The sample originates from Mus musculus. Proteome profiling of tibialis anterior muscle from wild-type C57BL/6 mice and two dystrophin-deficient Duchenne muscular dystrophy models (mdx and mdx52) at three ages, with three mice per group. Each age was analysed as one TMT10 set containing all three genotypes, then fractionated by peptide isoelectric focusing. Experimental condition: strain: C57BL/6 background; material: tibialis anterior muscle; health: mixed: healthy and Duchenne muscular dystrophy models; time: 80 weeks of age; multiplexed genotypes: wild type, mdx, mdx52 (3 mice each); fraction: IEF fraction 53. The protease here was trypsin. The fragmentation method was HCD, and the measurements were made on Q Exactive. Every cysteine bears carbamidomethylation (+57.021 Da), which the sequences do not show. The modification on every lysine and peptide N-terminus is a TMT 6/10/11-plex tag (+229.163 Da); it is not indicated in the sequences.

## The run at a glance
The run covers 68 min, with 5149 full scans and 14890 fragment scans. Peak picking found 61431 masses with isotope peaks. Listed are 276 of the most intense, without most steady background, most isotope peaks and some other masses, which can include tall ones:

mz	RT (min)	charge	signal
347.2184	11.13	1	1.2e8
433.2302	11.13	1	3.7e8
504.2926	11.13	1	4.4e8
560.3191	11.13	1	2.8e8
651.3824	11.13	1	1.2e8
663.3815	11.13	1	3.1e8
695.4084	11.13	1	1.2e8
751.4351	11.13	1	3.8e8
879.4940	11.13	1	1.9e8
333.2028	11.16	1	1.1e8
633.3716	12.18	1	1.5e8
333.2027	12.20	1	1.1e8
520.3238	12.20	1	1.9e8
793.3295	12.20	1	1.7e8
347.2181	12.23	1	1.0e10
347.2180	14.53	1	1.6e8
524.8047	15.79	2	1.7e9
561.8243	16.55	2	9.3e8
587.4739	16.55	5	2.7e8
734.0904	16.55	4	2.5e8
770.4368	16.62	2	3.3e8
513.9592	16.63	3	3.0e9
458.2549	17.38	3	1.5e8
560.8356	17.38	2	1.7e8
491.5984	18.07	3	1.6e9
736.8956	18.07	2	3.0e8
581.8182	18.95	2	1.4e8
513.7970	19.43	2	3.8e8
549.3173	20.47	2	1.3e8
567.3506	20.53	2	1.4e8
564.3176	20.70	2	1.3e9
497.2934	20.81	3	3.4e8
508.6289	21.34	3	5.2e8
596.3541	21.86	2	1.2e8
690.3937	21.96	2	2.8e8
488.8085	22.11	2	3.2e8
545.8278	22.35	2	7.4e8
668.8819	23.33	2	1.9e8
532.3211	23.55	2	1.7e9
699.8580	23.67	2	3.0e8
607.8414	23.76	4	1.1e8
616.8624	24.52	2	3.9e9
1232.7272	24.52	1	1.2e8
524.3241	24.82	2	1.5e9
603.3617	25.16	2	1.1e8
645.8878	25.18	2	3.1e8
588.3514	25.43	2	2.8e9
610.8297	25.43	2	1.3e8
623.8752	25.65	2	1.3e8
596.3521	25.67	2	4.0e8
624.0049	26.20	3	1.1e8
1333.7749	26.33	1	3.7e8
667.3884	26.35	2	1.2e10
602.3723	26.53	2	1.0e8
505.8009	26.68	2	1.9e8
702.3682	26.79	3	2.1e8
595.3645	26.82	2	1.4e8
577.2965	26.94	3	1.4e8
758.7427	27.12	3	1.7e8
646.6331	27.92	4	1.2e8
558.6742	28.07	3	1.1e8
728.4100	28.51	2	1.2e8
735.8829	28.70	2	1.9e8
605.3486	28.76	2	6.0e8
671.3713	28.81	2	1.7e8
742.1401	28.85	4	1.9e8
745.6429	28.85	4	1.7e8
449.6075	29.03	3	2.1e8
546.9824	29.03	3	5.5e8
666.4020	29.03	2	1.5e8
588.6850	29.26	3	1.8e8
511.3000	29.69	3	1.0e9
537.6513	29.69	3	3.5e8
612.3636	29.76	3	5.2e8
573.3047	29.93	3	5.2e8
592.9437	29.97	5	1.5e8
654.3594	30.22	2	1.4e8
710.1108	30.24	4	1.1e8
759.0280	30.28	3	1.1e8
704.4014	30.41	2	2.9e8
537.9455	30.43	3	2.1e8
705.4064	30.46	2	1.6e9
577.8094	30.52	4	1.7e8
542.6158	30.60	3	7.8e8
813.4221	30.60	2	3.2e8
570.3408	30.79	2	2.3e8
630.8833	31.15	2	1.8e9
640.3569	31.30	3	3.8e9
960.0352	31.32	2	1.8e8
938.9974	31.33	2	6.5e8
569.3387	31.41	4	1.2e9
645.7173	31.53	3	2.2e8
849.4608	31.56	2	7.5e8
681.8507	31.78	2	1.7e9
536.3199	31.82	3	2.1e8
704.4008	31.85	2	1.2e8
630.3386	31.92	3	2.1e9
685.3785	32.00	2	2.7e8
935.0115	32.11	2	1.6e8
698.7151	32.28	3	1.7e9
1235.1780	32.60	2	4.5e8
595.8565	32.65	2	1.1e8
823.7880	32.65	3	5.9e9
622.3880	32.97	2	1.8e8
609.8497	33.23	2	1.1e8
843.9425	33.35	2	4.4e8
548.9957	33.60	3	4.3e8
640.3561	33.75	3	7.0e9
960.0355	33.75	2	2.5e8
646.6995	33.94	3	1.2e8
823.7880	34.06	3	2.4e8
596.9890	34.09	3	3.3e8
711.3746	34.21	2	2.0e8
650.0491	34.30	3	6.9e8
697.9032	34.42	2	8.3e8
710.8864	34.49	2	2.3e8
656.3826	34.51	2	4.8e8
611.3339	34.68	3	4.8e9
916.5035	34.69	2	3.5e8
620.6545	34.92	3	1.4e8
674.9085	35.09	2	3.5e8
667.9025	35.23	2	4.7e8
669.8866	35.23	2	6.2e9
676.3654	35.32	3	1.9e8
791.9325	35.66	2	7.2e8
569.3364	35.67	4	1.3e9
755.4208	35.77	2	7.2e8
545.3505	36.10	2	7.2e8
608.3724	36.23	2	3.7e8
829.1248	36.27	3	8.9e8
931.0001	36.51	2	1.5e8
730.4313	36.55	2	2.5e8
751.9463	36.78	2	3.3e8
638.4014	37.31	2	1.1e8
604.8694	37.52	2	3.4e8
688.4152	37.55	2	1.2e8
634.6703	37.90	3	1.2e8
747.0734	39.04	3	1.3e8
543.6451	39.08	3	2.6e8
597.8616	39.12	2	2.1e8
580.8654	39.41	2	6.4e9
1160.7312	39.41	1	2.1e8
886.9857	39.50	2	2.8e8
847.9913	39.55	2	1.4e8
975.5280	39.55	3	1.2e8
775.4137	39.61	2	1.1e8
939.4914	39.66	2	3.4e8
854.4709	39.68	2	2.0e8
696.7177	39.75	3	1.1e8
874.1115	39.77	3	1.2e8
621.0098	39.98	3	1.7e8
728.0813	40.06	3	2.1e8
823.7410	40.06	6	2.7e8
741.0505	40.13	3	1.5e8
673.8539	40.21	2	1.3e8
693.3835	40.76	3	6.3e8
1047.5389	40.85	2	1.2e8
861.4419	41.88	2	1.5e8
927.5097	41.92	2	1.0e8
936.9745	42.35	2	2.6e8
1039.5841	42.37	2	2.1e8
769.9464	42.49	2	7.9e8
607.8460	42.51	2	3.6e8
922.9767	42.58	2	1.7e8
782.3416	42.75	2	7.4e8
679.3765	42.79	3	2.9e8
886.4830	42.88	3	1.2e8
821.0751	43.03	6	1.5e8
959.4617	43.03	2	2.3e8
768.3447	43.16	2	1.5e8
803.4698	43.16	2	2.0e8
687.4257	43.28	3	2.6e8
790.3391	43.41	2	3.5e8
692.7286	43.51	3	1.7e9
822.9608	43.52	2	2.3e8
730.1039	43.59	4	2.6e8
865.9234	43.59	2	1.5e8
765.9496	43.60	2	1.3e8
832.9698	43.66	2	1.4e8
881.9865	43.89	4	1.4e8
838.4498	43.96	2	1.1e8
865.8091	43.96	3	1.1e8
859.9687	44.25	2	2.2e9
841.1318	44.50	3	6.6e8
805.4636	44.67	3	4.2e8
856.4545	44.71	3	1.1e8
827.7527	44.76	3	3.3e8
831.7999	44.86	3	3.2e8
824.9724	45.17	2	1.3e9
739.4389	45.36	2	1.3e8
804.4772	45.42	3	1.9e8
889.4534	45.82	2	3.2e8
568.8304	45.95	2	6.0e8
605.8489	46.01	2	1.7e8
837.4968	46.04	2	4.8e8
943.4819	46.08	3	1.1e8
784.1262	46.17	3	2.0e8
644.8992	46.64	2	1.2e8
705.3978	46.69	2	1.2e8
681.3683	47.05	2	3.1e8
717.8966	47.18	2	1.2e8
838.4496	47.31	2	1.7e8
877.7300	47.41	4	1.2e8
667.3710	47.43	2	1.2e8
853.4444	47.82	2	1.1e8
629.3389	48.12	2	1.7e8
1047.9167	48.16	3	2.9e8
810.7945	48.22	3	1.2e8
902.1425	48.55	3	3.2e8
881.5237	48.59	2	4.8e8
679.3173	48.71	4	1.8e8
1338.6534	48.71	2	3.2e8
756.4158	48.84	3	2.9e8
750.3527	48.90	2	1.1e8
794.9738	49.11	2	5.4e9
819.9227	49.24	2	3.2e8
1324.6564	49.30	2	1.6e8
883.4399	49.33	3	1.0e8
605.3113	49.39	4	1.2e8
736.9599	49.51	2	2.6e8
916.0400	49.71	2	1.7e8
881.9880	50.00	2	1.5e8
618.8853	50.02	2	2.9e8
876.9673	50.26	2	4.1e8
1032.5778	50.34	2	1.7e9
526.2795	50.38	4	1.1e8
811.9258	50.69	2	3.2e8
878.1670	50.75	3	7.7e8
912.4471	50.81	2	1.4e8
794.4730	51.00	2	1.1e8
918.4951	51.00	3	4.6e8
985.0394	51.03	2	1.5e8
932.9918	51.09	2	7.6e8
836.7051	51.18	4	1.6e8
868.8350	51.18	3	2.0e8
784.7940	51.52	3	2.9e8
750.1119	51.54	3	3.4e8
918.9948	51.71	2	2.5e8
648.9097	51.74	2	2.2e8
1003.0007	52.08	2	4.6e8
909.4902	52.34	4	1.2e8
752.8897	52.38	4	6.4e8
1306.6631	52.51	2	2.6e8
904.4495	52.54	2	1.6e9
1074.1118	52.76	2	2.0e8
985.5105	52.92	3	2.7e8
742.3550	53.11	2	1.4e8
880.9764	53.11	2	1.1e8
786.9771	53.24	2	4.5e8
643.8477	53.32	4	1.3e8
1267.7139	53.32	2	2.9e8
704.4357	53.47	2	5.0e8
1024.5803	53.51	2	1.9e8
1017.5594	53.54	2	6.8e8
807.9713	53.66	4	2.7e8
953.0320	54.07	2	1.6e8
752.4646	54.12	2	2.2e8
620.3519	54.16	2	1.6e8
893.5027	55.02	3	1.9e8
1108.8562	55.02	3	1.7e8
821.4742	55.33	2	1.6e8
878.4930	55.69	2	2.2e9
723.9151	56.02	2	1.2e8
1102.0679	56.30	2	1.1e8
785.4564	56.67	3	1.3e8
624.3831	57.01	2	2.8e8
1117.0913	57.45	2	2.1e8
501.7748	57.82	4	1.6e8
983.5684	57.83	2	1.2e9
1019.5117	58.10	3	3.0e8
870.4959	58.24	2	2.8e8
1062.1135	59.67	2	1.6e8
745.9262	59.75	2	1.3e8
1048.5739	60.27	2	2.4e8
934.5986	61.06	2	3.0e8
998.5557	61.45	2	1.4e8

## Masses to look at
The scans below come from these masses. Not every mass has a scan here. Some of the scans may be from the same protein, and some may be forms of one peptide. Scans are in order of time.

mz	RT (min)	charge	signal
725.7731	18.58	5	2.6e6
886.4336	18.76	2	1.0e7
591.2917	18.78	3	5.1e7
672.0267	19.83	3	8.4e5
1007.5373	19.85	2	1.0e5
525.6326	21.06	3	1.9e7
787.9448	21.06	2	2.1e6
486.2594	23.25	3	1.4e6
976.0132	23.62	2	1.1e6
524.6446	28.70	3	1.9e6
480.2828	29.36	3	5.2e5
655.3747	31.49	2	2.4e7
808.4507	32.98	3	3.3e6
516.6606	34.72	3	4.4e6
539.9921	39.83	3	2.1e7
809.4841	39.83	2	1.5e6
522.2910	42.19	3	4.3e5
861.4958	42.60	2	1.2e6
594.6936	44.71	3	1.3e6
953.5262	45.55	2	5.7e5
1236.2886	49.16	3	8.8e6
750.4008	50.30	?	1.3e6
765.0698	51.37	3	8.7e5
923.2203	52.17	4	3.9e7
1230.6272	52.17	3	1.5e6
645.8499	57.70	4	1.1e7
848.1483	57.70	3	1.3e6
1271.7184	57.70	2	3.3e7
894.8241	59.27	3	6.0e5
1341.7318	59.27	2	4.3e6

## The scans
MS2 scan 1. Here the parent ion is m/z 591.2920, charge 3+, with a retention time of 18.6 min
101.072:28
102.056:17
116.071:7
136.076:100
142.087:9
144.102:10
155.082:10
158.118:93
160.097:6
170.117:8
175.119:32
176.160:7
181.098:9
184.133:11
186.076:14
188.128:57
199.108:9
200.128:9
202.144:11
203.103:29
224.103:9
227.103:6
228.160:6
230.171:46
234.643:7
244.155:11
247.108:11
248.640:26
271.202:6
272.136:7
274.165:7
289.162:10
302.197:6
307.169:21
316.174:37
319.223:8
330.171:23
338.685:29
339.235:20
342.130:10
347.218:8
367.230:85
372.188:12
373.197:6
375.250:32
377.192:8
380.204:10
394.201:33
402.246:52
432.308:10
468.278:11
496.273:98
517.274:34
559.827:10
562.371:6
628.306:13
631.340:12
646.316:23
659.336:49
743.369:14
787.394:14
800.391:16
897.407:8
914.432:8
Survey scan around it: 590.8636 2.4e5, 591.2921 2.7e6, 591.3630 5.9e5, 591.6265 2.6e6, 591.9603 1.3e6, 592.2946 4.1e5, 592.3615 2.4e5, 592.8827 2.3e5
Best match: HEYQANGPEDLNR 99%
Source protein: Destrin (Dstn, Q9R0P5)
Explained peaks: 175.119 (y1), 289.162 (y2), 402.246 (y3), 517.274 (y4), 646.316 (y5), 743.369 (y6), 372.188 (y6 2+), 800.391 (y7), 914.432 (y8), 367.230 (b1), 496.273 (b2), 248.640 (b2 2+), 659.336 (b3), 330.171 (b3 2+), 787.394 (b4), 394.201 (b4 2+), 628.306 (b9 2+), 272.136 (y2-NH3), 897.407 (y8-NH3), 339.235 (a1), 468.278 (a2), 631.340 (a3), 155.082 (int GP), 199.108 (int PE-CO), 227.103 (int PE), 342.130 (int PED), 101.072 (imm(Q)), 102.056 (imm(E)), 136.076 (imm(Y)), 230.171 (tag ion)

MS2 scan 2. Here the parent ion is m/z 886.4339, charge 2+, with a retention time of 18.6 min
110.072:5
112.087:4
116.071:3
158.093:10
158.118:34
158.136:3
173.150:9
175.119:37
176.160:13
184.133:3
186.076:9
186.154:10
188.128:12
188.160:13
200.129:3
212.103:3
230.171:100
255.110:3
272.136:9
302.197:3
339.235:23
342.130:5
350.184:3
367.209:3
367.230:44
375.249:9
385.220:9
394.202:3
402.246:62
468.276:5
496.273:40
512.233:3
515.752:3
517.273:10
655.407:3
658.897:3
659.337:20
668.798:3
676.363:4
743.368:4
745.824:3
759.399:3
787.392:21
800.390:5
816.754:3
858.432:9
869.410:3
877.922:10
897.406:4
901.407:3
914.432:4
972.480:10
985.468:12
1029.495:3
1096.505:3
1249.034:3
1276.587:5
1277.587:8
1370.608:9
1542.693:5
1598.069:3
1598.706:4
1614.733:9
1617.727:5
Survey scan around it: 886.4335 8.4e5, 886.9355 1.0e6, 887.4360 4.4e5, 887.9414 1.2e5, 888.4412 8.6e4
The same neutral mass as scan 1, in a different charge state and at about the same time. The peaks in common include scan 1's b3, b4, y1, y3, y4, y6, y7 and y8.
Best match: HEYQANGPEDLNR 99%
Source protein: Destrin (Dstn, Q9R0P5)
Explained peaks: 175.119 (y1), 402.246 (y3), 517.273 (y4), 743.368 (y6), 800.390 (y7), 914.432 (y8), 985.468 (y9), 1276.587 (y11), 367.230 (b1), 496.273 (b2), 659.337 (b3), 787.392 (b4), 858.432 (b5), 972.480 (b6), 1029.495 (b7), 1370.608 (b10), 158.093 (y1-NH3), 272.136 (y2-NH3), 385.220 (y3-NH3), 897.406 (y8-NH3), 1096.505 (y10-NH3), 339.235 (a1), 468.276 (a2), 759.399 (a4), 877.922 (precursor-NH3 2+), 342.130 (int PED), 110.072 (imm(H)), 112.087 (imm(R-NH3)), 230.171 (tag ion)

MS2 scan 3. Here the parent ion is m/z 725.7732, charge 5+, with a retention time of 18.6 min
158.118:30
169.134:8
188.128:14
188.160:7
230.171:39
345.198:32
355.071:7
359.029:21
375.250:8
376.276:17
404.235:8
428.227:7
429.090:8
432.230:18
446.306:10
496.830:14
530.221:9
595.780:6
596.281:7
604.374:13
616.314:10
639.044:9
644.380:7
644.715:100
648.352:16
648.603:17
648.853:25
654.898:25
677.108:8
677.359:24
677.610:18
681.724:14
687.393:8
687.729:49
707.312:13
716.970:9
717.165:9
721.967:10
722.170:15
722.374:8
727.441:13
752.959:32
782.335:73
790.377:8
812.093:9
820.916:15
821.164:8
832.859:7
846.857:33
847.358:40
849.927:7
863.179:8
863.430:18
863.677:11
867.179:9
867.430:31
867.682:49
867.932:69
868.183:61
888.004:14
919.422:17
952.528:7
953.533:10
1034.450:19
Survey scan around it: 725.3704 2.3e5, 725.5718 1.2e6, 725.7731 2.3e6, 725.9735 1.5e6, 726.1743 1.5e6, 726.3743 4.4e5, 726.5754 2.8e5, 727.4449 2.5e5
Best match: DSPSSSEDREEDEPSSRPVTSQTASKK isolated at M+1 99%
Source protein: Torsin-1A-interacting protein 1 (Tor1aip1, Q921T2)
Explained peaks: 376.276 (y1), 446.306 (y4 2+), 496.830 (y5 2+), 604.374 (y7 2+), 654.898 (y8 2+), 752.959 (y10 2+), 644.715 (y14 3+), 687.729 (y15 3+), 812.093 (y18 3+), 345.198 (b1), 432.230 (b2), 616.314 (b4), 790.377 (b6), 919.422 (b7), 1034.450 (b8), 595.780 (b9 2+), 782.335 (b12 2+), 846.857 (b13 2+), 707.312 (b17 3+), 404.235 (a2), 721.967 (precursor-H2O 5+), 722.170 (precursor-NH3 5+), 428.227 (int PSSR), 530.221 (int EDRE), 230.171 (tag ion), 596.281 (b9 2+ 13C), 722.374 (precursor-NH3 5+ 13C), 847.358 (b13 2+ 13C)

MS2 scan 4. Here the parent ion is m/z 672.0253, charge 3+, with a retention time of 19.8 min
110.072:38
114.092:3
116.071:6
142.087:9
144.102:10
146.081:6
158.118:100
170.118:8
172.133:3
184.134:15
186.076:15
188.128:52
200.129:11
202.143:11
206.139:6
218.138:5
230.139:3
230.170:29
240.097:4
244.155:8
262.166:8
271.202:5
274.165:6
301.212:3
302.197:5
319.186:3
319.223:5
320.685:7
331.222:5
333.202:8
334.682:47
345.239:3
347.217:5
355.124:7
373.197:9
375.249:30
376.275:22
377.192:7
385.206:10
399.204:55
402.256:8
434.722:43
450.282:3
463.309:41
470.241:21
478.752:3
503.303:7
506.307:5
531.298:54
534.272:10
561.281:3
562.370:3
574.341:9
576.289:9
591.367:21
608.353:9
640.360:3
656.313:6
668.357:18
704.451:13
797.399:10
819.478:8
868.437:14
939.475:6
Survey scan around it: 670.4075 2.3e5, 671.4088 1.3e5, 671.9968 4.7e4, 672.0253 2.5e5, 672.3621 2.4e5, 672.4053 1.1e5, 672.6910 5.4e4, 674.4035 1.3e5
Best match: TAEHEAAQQDLQSK 99%
Source protein: Kinectin (Ktn1, Q61595)
Explained peaks: 376.275 (y1), 463.309 (y2), 591.367 (y3), 704.451 (y4), 819.478 (y5), 331.222 (b1), 402.256 (b2), 531.298 (b3), 668.357 (b4), 334.682 (b4 2+), 797.399 (b5), 399.204 (b5 2+), 868.437 (b6), 434.722 (b6 2+), 939.475 (b7), 470.241 (b7 2+), 534.272 (b8 2+), 574.341 (y3-NH3), 503.303 (a3), 640.360 (a4), 110.072 (imm(H)), 230.170 (tag ion)

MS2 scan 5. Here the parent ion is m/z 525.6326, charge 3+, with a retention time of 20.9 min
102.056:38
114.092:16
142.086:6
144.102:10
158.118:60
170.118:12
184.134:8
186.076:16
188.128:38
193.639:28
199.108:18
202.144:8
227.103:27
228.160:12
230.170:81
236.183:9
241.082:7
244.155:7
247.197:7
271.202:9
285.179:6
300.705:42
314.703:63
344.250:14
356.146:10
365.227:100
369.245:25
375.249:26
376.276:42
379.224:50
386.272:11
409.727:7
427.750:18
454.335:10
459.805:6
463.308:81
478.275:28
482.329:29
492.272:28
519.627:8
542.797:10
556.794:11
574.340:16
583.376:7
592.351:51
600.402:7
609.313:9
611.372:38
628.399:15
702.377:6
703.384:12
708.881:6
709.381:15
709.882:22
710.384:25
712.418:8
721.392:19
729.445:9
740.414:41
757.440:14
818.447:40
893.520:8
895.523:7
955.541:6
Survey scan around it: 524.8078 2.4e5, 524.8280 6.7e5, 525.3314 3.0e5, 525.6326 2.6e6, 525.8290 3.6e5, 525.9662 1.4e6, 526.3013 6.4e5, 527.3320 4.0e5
Best match: RLEEPEESK 99%
Source protein: Eukaryotic translation initiation factor 3 subunit J-A (Eif3j1, Q3UGC7) (or a close relative)
Explained peaks: 376.276 (y1), 463.308 (y2), 592.351 (y3), 721.392 (y4), 818.447 (y5), 409.727 (y5 2+), 386.272 (b1), 193.639 (b1 2+), 628.399 (b3), 314.703 (b3 2+), 757.440 (b4), 379.224 (b4 2+), 427.750 (b5 2+), 492.272 (b6 2+), 556.794 (b7 2+), 574.340 (y3-H2O), 703.384 (y4-H2O), 482.329 (b2-NH3), 611.372 (b3-NH3), 740.414 (b4-NH3), 600.402 (a3), 729.445 (a4), 519.627 (precursor-H2O 3+), 199.108 (int EP-CO), 227.103 (int EP), 356.146 (int EEP), 102.056 (imm(E)), 230.170 (tag ion)

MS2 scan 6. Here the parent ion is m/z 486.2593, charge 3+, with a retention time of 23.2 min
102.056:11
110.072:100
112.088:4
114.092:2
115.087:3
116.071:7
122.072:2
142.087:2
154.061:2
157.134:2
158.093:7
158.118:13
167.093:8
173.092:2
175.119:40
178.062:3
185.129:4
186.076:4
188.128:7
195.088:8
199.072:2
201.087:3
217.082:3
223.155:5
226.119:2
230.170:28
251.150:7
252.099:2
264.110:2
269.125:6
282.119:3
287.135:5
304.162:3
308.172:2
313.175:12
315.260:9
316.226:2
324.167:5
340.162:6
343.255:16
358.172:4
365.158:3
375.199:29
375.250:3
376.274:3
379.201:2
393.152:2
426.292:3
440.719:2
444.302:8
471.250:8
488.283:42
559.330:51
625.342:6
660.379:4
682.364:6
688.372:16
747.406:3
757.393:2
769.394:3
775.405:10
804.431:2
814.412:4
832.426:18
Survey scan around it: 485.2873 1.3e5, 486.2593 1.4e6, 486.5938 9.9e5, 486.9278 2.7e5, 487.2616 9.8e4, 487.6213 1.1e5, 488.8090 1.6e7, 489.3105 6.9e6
Best match: ITDESGHLAER 99%
Source protein: YLP motif-containing protein 1 (Ylpm1, Q9R0I7)
Explained peaks: 175.119 (y1), 304.162 (y2), 375.199 (y3), 488.283 (y4), 625.342 (y5), 313.175 (y5 2+), 682.364 (y6), 769.394 (y7), 343.255 (b1), 444.302 (b2), 559.330 (b3), 688.372 (b4), 775.405 (b5), 832.426 (b6), 158.093 (y1-NH3), 287.135 (y2-NH3), 358.172 (y3-NH3), 440.719 (y8-H2O 2+), 426.292 (b2-H2O), 757.393 (b5-H2O), 814.412 (b6-H2O), 315.260 (a1), 660.379 (a4), 747.406 (a5), 804.431 (a6), 157.134 (int LA-CO), 167.093 (int GH-CO), 173.092 (int AE-CO), 185.129 (int LA), 195.088 (int GH), 199.072 (int TD-H2O), 201.087 (int AE), 217.082 (int TD), 223.155 (int HL-CO), 251.150 (int HL), 264.110 (int SGH-H2O), 282.119 (int SGH), 308.172 (int GHL), 102.056 (imm(E)), 110.072 (imm(H)), 112.088 (imm(R-NH3)), 230.170 (tag ion)

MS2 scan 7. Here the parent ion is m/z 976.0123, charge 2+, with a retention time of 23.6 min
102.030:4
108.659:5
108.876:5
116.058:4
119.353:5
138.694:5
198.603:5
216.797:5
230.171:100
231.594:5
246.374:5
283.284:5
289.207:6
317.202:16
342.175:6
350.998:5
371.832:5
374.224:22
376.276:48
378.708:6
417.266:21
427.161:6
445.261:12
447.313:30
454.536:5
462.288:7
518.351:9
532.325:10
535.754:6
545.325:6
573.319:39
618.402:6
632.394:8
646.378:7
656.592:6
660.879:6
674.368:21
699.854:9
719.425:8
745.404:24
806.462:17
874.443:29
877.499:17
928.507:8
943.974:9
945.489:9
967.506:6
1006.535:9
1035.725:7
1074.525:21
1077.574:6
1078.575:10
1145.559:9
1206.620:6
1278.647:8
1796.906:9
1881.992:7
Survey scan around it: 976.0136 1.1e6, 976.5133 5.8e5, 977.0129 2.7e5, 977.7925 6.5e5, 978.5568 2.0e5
Best match: SGAQTAEAEASSGGAAK 99%
Source protein: Myosin-2 (Myh2, G3UW82)
Explained peaks: 376.276 (y1), 447.313 (y2), 518.351 (y3), 632.394 (y5), 719.425 (y6), 806.462 (y7), 877.499 (y8), 1006.535 (y9), 1077.574 (y10), 1206.620 (y11), 317.202 (b1), 374.224 (b2), 445.261 (b3), 573.319 (b4), 674.368 (b5), 745.404 (b6), 874.443 (b7), 945.489 (b8), 1074.525 (b9), 1145.559 (b10), 289.207 (a1), 417.266 (a3), 545.325 (a4), 967.506 (precursor-NH3 2+), 230.171 (tag ion)

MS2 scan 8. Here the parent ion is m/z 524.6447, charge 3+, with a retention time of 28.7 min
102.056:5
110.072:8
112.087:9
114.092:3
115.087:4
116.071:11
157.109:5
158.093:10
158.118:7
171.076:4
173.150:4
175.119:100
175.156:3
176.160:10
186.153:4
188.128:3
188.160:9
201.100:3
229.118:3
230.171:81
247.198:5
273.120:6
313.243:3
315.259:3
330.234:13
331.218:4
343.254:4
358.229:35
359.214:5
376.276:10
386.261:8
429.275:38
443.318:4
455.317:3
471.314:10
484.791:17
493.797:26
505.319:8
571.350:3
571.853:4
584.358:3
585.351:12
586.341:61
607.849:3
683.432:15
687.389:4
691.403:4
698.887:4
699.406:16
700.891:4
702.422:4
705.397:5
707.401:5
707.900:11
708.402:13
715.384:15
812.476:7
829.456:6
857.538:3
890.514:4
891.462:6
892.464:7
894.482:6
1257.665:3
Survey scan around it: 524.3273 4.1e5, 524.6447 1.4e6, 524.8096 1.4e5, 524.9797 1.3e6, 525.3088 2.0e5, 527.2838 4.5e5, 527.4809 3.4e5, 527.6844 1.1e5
Best match: QLDEPKLDR 99%
Source protein: Eukaryotic translation initiation factor 4B (Eif4b, Q8BGD9)
Explained peaks: 175.119 (y1), 857.538 (y5), 429.275 (y5 2+), 493.797 (y6 2+), 607.849 (y8 2+), 358.229 (b1), 471.314 (b2), 586.341 (b3), 715.384 (b4), 585.351 (b6 2+), 699.406 (b8 2+), 157.109 (y1-H2O), 158.093 (y1-NH3), 273.120 (y2-NH3), 484.791 (y6-H2O 2+), 330.234 (a1), 443.318 (a2), 687.389 (a4), 229.118 (int LD), 455.317 (int PK), 584.358 (int EPK), 683.432 (int PKLD), 102.056 (imm(E)), 112.087 (imm(R-NH3)), 230.171 (tag ion)

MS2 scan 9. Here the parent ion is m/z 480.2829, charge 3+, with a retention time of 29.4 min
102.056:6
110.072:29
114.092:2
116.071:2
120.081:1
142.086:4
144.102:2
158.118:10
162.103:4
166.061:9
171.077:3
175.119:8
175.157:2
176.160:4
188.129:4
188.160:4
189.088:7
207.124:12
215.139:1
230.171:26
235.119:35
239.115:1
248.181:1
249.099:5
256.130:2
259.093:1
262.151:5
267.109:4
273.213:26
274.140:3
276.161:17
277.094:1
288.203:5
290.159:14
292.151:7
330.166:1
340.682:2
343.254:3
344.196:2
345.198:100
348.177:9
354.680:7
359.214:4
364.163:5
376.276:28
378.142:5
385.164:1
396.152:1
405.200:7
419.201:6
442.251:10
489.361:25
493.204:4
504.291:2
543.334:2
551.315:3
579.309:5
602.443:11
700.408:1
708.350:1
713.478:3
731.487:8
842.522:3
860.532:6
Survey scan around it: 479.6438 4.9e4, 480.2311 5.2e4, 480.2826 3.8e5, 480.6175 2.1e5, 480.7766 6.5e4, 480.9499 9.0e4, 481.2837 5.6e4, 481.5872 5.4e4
Best match: DPHEEILK 99%
Source protein: Centrin-3 (Cetn3, O35648)
Explained peaks: 376.276 (y1), 489.361 (y2), 602.443 (y3), 731.487 (y4), 860.532 (y5), 345.198 (b1), 442.251 (b2), 579.309 (b3), 290.159 (b3 2+), 708.350 (b4), 354.680 (b4 2+), 419.201 (b5 2+), 713.478 (y4-H2O), 842.522 (y5-H2O), 551.315 (a3), 207.124 (int PH-CO), 235.119 (int PH), 239.115 (int HE-CO), 249.099 (int HE-H2O), 259.093 (int EE), 267.109 (int HE), 364.163 (int PHE), 378.142 (int HEE-H2O), 396.152 (int HEE), 493.204 (int PHEE), 102.056 (imm(E)), 110.072 (imm(H)), 230.171 (tag ion)

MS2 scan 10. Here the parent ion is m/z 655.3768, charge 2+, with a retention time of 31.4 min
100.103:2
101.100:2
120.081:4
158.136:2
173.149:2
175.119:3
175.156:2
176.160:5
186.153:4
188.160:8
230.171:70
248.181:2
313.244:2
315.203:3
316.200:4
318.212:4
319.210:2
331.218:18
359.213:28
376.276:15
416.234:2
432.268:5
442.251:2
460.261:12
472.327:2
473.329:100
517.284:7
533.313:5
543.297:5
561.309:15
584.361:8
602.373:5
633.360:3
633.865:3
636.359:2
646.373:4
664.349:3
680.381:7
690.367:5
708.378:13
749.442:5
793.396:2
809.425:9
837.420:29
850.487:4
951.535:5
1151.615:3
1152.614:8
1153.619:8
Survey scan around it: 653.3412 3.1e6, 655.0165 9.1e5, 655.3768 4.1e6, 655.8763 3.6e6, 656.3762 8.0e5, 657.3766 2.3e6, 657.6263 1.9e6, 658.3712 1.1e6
Best match: ETTFEPK 99%
Source protein: Myosin-binding protein C, slow-type (Mybpc1, A0A571BEN1)
Explained peaks: 376.276 (y1), 473.329 (y2), 602.373 (y3), 749.442 (y4), 850.487 (y5), 951.535 (y6), 359.213 (b1), 460.261 (b2), 561.309 (b3), 708.378 (b4), 837.420 (b5), 584.361 (y3-H2O), 442.251 (b2-H2O), 543.297 (b3-H2O), 690.367 (b4-H2O), 331.218 (a1), 432.268 (a2), 533.313 (a3), 680.381 (a4), 809.425 (a5), 646.373 (precursor-H2O 2+), 120.081 (imm(F)), 230.171 (tag ion)

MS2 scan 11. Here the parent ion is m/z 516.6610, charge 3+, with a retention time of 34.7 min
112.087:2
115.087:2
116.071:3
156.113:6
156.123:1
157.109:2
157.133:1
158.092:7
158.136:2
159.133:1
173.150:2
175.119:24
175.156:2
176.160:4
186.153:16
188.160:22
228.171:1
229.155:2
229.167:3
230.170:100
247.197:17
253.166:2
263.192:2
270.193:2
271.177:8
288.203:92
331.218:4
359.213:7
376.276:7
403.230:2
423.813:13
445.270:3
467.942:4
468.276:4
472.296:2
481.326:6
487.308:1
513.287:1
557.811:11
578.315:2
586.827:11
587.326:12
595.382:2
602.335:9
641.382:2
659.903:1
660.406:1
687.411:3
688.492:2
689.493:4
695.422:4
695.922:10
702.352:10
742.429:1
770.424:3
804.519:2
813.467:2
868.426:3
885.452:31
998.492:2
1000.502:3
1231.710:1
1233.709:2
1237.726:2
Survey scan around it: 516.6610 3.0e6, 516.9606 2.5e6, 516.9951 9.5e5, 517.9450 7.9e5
Best match: EIDDLKK 55%; else ELDDLKK 30%
Source protein: Eukaryotic translation initiation factor 3 subunit J-A (Eif3j1, Q3UGC7) (or a close relative)
Explained peaks for the leading candidate: 376.276 (y1), 423.813 (y3 2+), 481.326 (y4 2+), 595.382 (y6 2+), 359.213 (b1), 472.296 (b2), 587.326 (b3), 702.352 (b4), 331.218 (a1), 230.170 (tag ion)

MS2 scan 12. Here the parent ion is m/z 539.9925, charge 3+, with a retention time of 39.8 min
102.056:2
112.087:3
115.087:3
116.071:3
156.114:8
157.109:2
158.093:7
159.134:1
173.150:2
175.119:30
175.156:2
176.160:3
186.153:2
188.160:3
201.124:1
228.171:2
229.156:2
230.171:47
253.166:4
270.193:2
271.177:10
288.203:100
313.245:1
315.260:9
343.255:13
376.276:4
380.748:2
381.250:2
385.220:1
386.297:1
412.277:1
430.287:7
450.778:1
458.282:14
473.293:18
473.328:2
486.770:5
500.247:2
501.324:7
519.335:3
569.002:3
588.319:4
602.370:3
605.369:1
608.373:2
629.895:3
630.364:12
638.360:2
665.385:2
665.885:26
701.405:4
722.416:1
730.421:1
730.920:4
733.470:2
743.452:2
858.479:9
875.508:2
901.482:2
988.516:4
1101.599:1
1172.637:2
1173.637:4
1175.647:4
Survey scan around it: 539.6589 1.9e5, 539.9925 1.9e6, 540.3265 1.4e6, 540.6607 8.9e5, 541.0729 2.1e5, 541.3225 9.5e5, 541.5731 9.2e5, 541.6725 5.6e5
Best match: LSAELDKDLR 99%
Source protein: Vinexin (Sorbs3, Q9R1Z8)
Explained peaks: 175.119 (y1), 288.203 (y2), 380.748 (y4 2+), 875.508 (y5), 638.360 (y9 2+), 343.255 (b1), 430.287 (b2), 501.324 (b3), 630.364 (b4), 743.452 (b5), 858.479 (b6), 608.373 (b7 2+), 665.885 (b8 2+), 157.109 (y1-H2O), 158.093 (y1-NH3), 270.193 (y2-H2O), 271.177 (y2-NH3), 385.220 (y3-H2O), 412.277 (b2-H2O), 315.260 (a1), 473.328 (a3), 602.370 (a4), 473.293 (int DK), 588.319 (int DKD), 701.405 (int LDKD), 102.056 (imm(E)), 112.087 (imm(R-NH3)), 230.171 (tag ion)

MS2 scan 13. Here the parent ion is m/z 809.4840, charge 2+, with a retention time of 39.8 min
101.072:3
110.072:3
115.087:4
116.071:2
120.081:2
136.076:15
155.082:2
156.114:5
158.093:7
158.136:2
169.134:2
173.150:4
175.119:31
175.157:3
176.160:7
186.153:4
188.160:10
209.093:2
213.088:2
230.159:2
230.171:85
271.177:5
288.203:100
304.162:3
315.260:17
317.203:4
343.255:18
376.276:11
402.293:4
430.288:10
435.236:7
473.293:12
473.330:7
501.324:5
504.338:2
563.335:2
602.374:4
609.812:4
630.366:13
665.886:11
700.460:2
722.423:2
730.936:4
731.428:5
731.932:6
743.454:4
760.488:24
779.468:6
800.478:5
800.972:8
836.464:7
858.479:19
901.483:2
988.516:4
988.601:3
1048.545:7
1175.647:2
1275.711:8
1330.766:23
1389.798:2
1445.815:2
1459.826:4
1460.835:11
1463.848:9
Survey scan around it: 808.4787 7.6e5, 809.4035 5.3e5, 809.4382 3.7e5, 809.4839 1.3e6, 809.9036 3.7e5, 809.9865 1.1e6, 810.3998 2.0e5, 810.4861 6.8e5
The same neutral mass as scan 12, at another charge and at about the same time. Shared peaks include scan 12's b2, b3, b4, b5, b6, b8 2+, y1 and y2.
Best match: LSAELDKDLR 99%
Source protein: Vinexin (Sorbs3, Q9R1Z8)
Explained peaks: 175.119 (y1), 288.203 (y2), 760.488 (y4), 988.601 (y6), 1275.711 (y9), 343.255 (b1), 430.288 (b2), 501.324 (b3), 630.366 (b4), 743.454 (b5), 858.479 (b6), 1330.766 (b8), 665.886 (b8 2+), 722.423 (b9 2+), 158.093 (y1-NH3), 271.177 (y2-NH3), 315.260 (a1), 402.293 (a2), 473.330 (a3), 602.374 (a4), 800.478 (precursor-H2O 2+), 800.972 (precursor-NH3 2+), 473.293 (int DK), 230.171 (tag ion)

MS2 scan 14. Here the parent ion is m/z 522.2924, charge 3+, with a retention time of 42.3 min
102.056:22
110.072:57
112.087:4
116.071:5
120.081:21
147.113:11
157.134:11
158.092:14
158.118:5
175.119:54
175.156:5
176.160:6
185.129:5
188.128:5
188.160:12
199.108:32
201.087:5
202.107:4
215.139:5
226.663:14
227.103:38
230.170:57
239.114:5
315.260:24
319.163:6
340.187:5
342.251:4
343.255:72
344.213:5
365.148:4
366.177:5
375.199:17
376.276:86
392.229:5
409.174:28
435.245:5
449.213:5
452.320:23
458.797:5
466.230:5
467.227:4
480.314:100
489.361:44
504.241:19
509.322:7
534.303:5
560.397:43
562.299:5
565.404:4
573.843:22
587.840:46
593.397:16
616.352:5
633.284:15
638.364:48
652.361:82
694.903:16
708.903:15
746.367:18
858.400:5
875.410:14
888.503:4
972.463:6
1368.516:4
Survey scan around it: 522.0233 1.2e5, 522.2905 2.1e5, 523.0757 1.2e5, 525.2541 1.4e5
Best match: LHIPELEEAER 99%
Source protein: Piezo-type mechanosensitive ion channel component 1 (Piezo1, E2JF22)
Explained peaks: 175.119 (y1), 375.199 (y3), 504.241 (y4), 633.284 (y5), 746.367 (y6), 875.410 (y7), 972.463 (y8), 343.255 (b1), 480.314 (b2), 593.397 (b3), 158.092 (y1-NH3), 315.260 (a1), 452.320 (a2), 565.404 (a3), 340.187 (int IPE), 102.056 (imm(E)), 110.072 (imm(H)), 112.087 (imm(R-NH3)), 230.170 (tag ion)

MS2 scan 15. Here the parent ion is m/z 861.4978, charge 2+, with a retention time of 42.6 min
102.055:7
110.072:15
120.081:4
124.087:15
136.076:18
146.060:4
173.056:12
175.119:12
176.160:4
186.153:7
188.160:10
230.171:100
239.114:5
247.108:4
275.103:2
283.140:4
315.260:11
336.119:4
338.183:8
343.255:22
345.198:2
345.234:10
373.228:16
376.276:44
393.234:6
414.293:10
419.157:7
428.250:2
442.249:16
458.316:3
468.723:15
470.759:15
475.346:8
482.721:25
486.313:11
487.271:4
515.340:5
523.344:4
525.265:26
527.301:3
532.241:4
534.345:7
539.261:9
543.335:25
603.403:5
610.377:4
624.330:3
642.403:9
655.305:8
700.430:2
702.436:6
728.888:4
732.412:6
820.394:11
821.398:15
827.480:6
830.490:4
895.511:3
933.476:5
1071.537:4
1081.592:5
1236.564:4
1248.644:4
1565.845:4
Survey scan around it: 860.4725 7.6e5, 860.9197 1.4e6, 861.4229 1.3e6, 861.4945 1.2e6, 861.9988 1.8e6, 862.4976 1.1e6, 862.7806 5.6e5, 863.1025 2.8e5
Best match: LAEVGQYEQVK 99%
Source protein: CCR4-NOT transcription complex subunit 1 (Cnot1, Q6ZQ08)
Explained peaks: 376.276 (y1), 475.346 (y2), 603.403 (y3), 895.511 (y5), 343.255 (b1), 414.293 (b2), 543.335 (b3), 642.403 (b4), 827.480 (b6), 458.316 (y2-NH3), 315.260 (a1), 515.340 (a3), 102.055 (imm(E)), 136.076 (imm(Y)), 230.171 (tag ion)

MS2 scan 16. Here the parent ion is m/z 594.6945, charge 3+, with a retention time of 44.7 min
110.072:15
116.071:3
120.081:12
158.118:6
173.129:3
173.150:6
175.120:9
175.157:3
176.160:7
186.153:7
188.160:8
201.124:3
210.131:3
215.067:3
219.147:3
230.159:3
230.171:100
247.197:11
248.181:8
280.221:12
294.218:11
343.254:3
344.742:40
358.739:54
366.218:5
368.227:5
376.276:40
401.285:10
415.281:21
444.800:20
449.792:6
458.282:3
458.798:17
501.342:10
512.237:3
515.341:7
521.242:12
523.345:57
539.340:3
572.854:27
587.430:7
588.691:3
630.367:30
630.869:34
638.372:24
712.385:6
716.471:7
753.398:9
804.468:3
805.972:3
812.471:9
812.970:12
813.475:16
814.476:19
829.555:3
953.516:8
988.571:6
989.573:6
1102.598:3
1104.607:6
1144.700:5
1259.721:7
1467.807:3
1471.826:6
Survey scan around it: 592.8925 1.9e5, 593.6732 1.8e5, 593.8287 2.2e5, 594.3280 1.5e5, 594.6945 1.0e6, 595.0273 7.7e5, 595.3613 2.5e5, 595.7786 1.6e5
Best match: KVETIDDFK 90%; else KEVTIDDFK 10%
Source protein: Thymidylate synthase (Tyms, P07607)
Explained peaks for the leading candidate: 376.276 (y1), 523.345 (y2), 638.372 (y3), 753.398 (y4), 587.430 (b1), 294.218 (b1 2+), 458.798 (b4 2+), 515.341 (b5 2+), 1144.700 (b6), 572.854 (b6 2+), 1259.721 (b7), 630.367 (b7 2+), 449.792 (b4-H2O 2+), 588.691 (precursor-H2O 3+), 120.081 (imm(F)), 230.171 (tag ion), 630.869 (b7 2+ 13C)

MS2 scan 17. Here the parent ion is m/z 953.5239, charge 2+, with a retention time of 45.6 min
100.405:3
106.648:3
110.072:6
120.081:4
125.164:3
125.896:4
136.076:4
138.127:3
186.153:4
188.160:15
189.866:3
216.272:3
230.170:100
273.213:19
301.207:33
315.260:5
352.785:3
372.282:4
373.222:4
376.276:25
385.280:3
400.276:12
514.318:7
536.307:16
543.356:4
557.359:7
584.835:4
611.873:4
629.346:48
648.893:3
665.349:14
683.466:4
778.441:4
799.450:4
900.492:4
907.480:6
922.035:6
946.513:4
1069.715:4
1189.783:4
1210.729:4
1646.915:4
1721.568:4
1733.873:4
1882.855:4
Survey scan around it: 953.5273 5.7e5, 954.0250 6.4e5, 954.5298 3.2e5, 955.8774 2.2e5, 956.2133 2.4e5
Best match: AVNDLGTVEIECK 99%
Source protein: Myosin-binding protein C, slow-type (Mybpc1, A0A571BEN1)
Explained peaks: 376.276 (y1), 536.307 (y2), 665.349 (y3), 907.480 (y5), 301.207 (b1), 400.276 (b2), 514.318 (b3), 629.346 (b4), 799.450 (b6), 900.492 (b7), 273.213 (a1), 372.282 (a2), 230.170 (tag ion)

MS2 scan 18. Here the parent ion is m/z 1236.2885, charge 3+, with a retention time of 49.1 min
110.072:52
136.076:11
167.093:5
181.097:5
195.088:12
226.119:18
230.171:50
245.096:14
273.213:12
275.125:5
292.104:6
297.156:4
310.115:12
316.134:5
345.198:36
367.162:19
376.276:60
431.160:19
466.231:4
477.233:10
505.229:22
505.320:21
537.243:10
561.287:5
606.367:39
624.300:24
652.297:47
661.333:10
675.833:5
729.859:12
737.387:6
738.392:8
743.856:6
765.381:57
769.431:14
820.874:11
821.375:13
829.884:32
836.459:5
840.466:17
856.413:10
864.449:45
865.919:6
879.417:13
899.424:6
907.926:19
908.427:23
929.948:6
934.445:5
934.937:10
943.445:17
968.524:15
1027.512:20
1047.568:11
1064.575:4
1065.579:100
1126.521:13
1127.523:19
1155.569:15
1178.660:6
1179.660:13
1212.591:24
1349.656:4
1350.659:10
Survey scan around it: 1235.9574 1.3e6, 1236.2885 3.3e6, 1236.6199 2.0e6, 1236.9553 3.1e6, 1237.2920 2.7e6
Best match: DCFIVYQGHHGDVGAPM(ox)ADVILPGAAYTEK isolated at M+1 85%; else DCFIVYQGHHGDVGAP(ox)MADVILPGAAYTEK isolated at M+1 15%
Source protein: NADH-ubiquinone oxidoreductase 75 kDa subunit, mitochondrial (Ndufs1, Q91VD9)
Explained peaks for the leading candidate: 376.276 (y1), 505.320 (y2), 606.367 (y3), 769.431 (y4), 840.466 (y5), 968.524 (y7), 1065.579 (y8), 1178.660 (y9), 345.198 (b1), 505.229 (b2), 652.297 (b3), 765.381 (b4), 864.449 (b5), 1027.512 (b6), 1155.569 (b7), 1212.591 (b8), 1349.656 (b9), 743.856 (b10 2+), 829.884 (b12 2+), 879.417 (b13 2+), 907.926 (b14 2+), 943.445 (b15 2+), 1047.568 (y8-H2O), 820.874 (b12-H2O 2+), 821.375 (b12-NH3 2+), 934.445 (b15-H2O 2+), 934.937 (b15-NH3 2+), 477.233 (a2), 624.300 (a3), 737.387 (a4), 836.459 (a5), 167.093 (int GH-CO), 195.088 (int GH), 226.119 (int GAP), 245.096 (int PM(ox)), 275.125 (int HH), 297.156 (int PGAA), 310.115 (int HGD), 316.134 (int APM(ox)), 431.160 (int PM(ox)AD), 110.072 (imm(H)), 136.076 (imm(Y)), 230.171 (tag ion), 738.392 (a4 13C), 908.427 (b14 2+ 13C), 1179.660 (y9 13C), 1350.659 (b9 13C)

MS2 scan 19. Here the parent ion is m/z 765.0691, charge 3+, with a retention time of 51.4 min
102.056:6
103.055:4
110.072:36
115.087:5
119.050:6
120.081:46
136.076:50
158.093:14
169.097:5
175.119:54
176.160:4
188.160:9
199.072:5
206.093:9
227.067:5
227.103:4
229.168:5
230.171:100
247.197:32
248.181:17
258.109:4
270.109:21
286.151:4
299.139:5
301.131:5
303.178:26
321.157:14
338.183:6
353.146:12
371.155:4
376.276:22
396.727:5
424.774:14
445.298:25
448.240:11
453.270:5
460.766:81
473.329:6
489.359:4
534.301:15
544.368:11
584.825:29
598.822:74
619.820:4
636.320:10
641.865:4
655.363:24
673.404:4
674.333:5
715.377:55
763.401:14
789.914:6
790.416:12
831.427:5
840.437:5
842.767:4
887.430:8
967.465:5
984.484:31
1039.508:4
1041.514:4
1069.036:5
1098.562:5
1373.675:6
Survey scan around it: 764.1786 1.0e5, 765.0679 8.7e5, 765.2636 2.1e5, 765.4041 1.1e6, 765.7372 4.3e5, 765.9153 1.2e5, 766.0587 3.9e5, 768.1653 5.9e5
Best match: W(diox)KDFELPGDTLYYR 90%
Source protein: Zinc finger ZZ-type and EF-hand domain-containing protein 1 (Zzef1, Q5SSH7)
Explained peaks: 175.119 (y1), 338.183 (y2), 715.377 (y5), 887.430 (y7), 984.484 (y8), 1373.675 (y11), 448.240 (b1), 460.766 (b3 2+), 534.301 (b4 2+), 598.822 (b5 2+), 655.363 (b6 2+), 789.914 (b9 2+), 840.437 (b10 2+), 158.093 (y1-NH3), 321.157 (y2-NH3), 831.427 (b10-H2O 2+), 270.109 (int PGD), 371.155 (int PGDT), 102.056 (imm(E)), 120.081 (imm(F)), 136.076 (imm(Y)), 230.171 (tag ion)

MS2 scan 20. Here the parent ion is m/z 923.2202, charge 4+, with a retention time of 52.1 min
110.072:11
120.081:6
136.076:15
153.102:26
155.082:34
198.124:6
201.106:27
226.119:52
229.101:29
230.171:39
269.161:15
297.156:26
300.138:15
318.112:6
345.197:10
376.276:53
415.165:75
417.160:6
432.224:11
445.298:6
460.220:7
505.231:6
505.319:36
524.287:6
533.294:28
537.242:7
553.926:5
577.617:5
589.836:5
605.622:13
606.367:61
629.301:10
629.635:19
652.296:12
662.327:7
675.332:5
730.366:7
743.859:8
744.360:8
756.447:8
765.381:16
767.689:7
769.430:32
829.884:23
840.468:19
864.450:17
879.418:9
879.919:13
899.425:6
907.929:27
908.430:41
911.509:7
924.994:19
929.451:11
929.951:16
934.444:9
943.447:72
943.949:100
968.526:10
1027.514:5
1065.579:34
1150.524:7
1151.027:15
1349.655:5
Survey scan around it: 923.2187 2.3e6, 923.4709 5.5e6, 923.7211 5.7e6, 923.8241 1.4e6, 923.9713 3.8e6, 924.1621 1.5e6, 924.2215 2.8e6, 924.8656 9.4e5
Best match: DCFIVYQGHHGDVGAPMADVILPGAAYTEK 99%
Source protein: NADH-ubiquinone oxidoreductase 75 kDa subunit, mitochondrial (Ndufs1, Q91VD9)
Explained peaks: 376.276 (y1), 505.319 (y2), 606.367 (y3), 769.430 (y4), 840.468 (y5), 911.509 (y6), 968.526 (y7), 1065.579 (y8), 533.294 (y8 2+), 589.836 (y9 2+), 345.197 (b1), 505.231 (b2), 652.296 (b3), 765.381 (b4), 864.450 (b5), 1027.514 (b6), 1349.655 (b9), 675.332 (b9 2+), 743.859 (b10 2+), 829.884 (b12 2+), 879.418 (b13 2+), 907.929 (b14 2+), 605.622 (b14 3+), 943.447 (b15 2+), 629.301 (b15 3+), 1150.524 (b19 2+), 524.287 (y8-H2O 2+), 934.444 (b15-H2O 2+), 155.082 (int PG), 201.106 (int PM-CO), 226.119 (int GAP), 229.101 (int PM), 297.156 (int PGAA), 300.138 (int APM), 318.112 (int MAD), 415.165 (int PMAD), 460.220 (int PGAAY), 110.072 (imm(H)), 120.081 (imm(F)), 136.076 (imm(Y)), 230.171 (tag ion), 629.635 (b15 3+ 13C), 744.360 (b10 2+ 13C), 879.919 (b13 2+ 13C), 908.430 (b14 2+ 13C), 943.949 (b15 2+ 13C), 1151.027 (b19 2+ 13C)

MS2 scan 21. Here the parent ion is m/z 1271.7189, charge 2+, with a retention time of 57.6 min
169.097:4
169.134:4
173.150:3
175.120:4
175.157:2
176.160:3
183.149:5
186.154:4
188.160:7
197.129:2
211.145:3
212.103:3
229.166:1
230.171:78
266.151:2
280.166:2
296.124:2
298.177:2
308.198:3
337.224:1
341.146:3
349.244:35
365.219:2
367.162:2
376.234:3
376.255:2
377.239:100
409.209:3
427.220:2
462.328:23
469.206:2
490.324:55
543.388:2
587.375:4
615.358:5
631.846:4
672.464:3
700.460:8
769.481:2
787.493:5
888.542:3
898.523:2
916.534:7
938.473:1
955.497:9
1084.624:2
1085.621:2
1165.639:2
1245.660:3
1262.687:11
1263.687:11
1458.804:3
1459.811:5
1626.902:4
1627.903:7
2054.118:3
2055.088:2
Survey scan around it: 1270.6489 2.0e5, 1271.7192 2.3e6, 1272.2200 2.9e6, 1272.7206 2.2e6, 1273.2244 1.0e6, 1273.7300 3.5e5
Best match: FIPLSEPAPVPPIPNEQQLAR 99%
Source protein: COP9 signalosome complex subunit 8 (Cops8, Q8VBV7)
Explained peaks: 175.120 (y1), 615.358 (y5), 955.497 (y8), 1165.639 (y10), 1262.687 (y11), 631.846 (y11 2+), 1458.804 (y13), 1626.902 (y15), 377.239 (b1), 490.324 (b2), 587.375 (b3), 700.460 (b4), 787.493 (b5), 916.534 (b6), 1084.624 (b8), 938.473 (y8-NH3), 1245.660 (y11-NH3), 769.481 (b5-H2O), 898.523 (b6-H2O), 349.244 (a1), 462.328 (a2), 672.464 (a4), 888.542 (a6), 169.097 (int PA), 169.134 (int PV-CO), 183.149 (int IP-CO), 197.129 (int PV), 211.145 (int IP), 212.103 (int PN), 266.151 (int PAP), 280.166 (int PLS-H2O), 298.177 (int PLS), 308.198 (int PPI), 341.146 (int PNE), 365.219 (int PAPV), 427.220 (int PLSE), 469.206 (int PNEQ), 230.171 (tag ion), 1085.621 (b8 13C), 1263.687 (y11 13C), 1459.811 (y13 13C)

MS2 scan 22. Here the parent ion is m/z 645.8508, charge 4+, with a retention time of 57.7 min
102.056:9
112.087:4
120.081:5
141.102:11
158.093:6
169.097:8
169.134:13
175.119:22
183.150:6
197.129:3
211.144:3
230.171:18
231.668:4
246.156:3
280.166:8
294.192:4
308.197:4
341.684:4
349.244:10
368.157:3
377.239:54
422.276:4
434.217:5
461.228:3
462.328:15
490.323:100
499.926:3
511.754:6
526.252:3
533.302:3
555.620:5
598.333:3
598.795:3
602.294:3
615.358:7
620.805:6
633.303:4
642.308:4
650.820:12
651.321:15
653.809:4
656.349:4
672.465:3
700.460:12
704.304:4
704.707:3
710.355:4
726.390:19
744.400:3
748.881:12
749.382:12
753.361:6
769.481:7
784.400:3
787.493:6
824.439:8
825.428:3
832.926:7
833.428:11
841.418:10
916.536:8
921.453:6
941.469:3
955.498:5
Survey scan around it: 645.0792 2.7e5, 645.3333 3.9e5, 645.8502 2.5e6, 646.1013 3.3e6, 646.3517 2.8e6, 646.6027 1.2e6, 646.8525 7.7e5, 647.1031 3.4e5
Best match: no peptide assigned

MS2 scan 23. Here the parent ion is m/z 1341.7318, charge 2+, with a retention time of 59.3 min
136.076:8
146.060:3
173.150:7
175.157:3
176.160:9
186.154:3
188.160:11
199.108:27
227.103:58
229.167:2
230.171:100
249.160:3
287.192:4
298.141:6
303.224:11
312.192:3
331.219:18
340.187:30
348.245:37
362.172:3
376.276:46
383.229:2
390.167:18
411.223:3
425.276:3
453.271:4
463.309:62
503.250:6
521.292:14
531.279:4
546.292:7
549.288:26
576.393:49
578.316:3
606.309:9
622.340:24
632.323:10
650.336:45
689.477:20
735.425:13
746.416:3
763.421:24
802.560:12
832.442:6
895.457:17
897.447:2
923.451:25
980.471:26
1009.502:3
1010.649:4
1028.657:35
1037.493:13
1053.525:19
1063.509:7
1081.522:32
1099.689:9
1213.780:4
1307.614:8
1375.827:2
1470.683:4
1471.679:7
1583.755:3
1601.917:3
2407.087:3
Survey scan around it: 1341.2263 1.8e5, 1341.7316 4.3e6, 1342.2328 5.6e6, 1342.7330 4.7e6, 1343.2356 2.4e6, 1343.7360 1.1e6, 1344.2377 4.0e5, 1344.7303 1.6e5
Best match: TW(diox)TLCGTPEYLAPEIILSK 90%
Source protein: cAMP-dependent protein kinase catalytic subunit alpha (Prkaca, P05132) (or a close relative)
Explained peaks: 376.276 (y1), 463.309 (y2), 576.393 (y3), 689.477 (y4), 802.560 (y5), 1028.657 (y7), 1099.689 (y8), 331.219 (b1), 549.288 (b2), 650.336 (b3), 763.421 (b4), 923.451 (b5), 980.471 (b6), 1081.522 (b7), 1307.614 (b9), 1470.683 (b10), 1583.755 (b11), 1010.649 (y7-H2O), 531.279 (b2-H2O), 632.323 (b3-H2O), 1063.509 (b7-H2O), 303.224 (a1), 521.292 (a2), 622.340 (a3), 735.425 (a4), 895.457 (a5), 1053.525 (a7), 199.108 (int TP), 227.103 (int PE), 298.141 (int APE), 340.187 (int PEI), 390.167 (int PEY), 411.223 (int LAPE), 453.271 (int PEII), 503.250 (int PEYL), 136.076 (imm(Y)), 230.171 (tag ion), 1471.679 (b10 13C)

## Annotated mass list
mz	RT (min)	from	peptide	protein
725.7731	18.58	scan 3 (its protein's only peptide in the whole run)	DSPSSSEDREEDEPSSRPVTSQTASKK isolated at M+1	Tor1aip1 (rests on one peptide)
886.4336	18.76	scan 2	HEYQANGPEDLNR	Dstn
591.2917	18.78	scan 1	HEYQANGPEDLNR	Dstn
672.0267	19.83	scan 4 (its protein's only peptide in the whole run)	TAEHEAAQQDLQSK	Ktn1 (rests on one peptide)
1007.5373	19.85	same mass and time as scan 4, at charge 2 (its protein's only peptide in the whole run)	TAEHEAAQQDLQSK	Ktn1 (rests on one peptide)
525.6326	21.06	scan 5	RLEEPEESK	Eif3j1 (or a close relative)
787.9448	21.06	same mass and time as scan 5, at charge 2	RLEEPEESK	Eif3j1 (or a close relative)
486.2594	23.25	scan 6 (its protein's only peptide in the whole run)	ITDESGHLAER	Ylpm1 (rests on one peptide)
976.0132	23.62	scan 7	SGAQTAEAEASSGGAAK	Myh2
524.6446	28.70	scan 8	QLDEPKLDR	Eif4b
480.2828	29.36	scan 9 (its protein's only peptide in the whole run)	DPHEEILK	Cetn3 (rests on one peptide)
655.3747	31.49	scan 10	ETTFEPK	Mybpc1
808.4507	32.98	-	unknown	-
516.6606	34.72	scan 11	EIDDLKK (I or L uncertain)	Eif3j1 (or a close relative)
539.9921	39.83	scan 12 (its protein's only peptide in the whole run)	LSAELDKDLR	Sorbs3 (rests on one peptide)
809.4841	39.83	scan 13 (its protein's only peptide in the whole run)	LSAELDKDLR	Sorbs3 (rests on one peptide)
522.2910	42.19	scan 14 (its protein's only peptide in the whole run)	LHIPELEEAER	Piezo1 (rests on one peptide)
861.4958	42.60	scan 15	LAEVGQYEQVK	Cnot1
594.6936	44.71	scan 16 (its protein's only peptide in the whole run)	KVETIDDFK	Tyms (rests on one peptide)
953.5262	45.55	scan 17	AVNDLGTVEIECK	Mybpc1
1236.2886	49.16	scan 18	DCFIVYQGHHGDVGAPM(ox)ADVILPGAAYTEK isolated at M+1 (site uncertain)	Ndufs1
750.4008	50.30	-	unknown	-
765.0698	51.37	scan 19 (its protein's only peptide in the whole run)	W(diox)KDFELPGDTLYYR	Zzef1 (rests on one peptide)
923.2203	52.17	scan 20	DCFIVYQGHHGDVGAPMADVILPGAAYTEK	Ndufs1
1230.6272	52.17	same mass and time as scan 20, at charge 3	DCFIVYQGHHGDVGAPMADVILPGAAYTEK	Ndufs1
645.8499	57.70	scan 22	unknown	-
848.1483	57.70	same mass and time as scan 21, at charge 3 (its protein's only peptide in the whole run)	FIPLSEPAPVPPIPNEQQLAR	Cops8 (rests on one peptide)
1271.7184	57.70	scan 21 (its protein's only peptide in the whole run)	FIPLSEPAPVPPIPNEQQLAR	Cops8 (rests on one peptide)
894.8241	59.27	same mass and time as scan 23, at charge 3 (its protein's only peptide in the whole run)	TW(diox)TLCGTPEYLAPEIILSK	Prkaca (or a close relative) (rests on one peptide)
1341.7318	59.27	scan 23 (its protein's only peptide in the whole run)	TW(diox)TLCGTPEYLAPEIILSK	Prkaca (or a close relative) (rests on one peptide)

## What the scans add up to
- Scans 5 and 11: 2 peptides of Eukaryotic translation initiation factor 3 subunit J-A (Eif3j1, Q3UGC7). These scans cover residues 101-109 and 195-201 of its 261 residues. Each could also come from a close relative.
- Scans 10 and 17: 2 peptides of Myosin-binding protein C, slow-type (Mybpc1, A0A571BEN1). These scans cover residues 663-669 and 1090-1102 of its 1139 residues.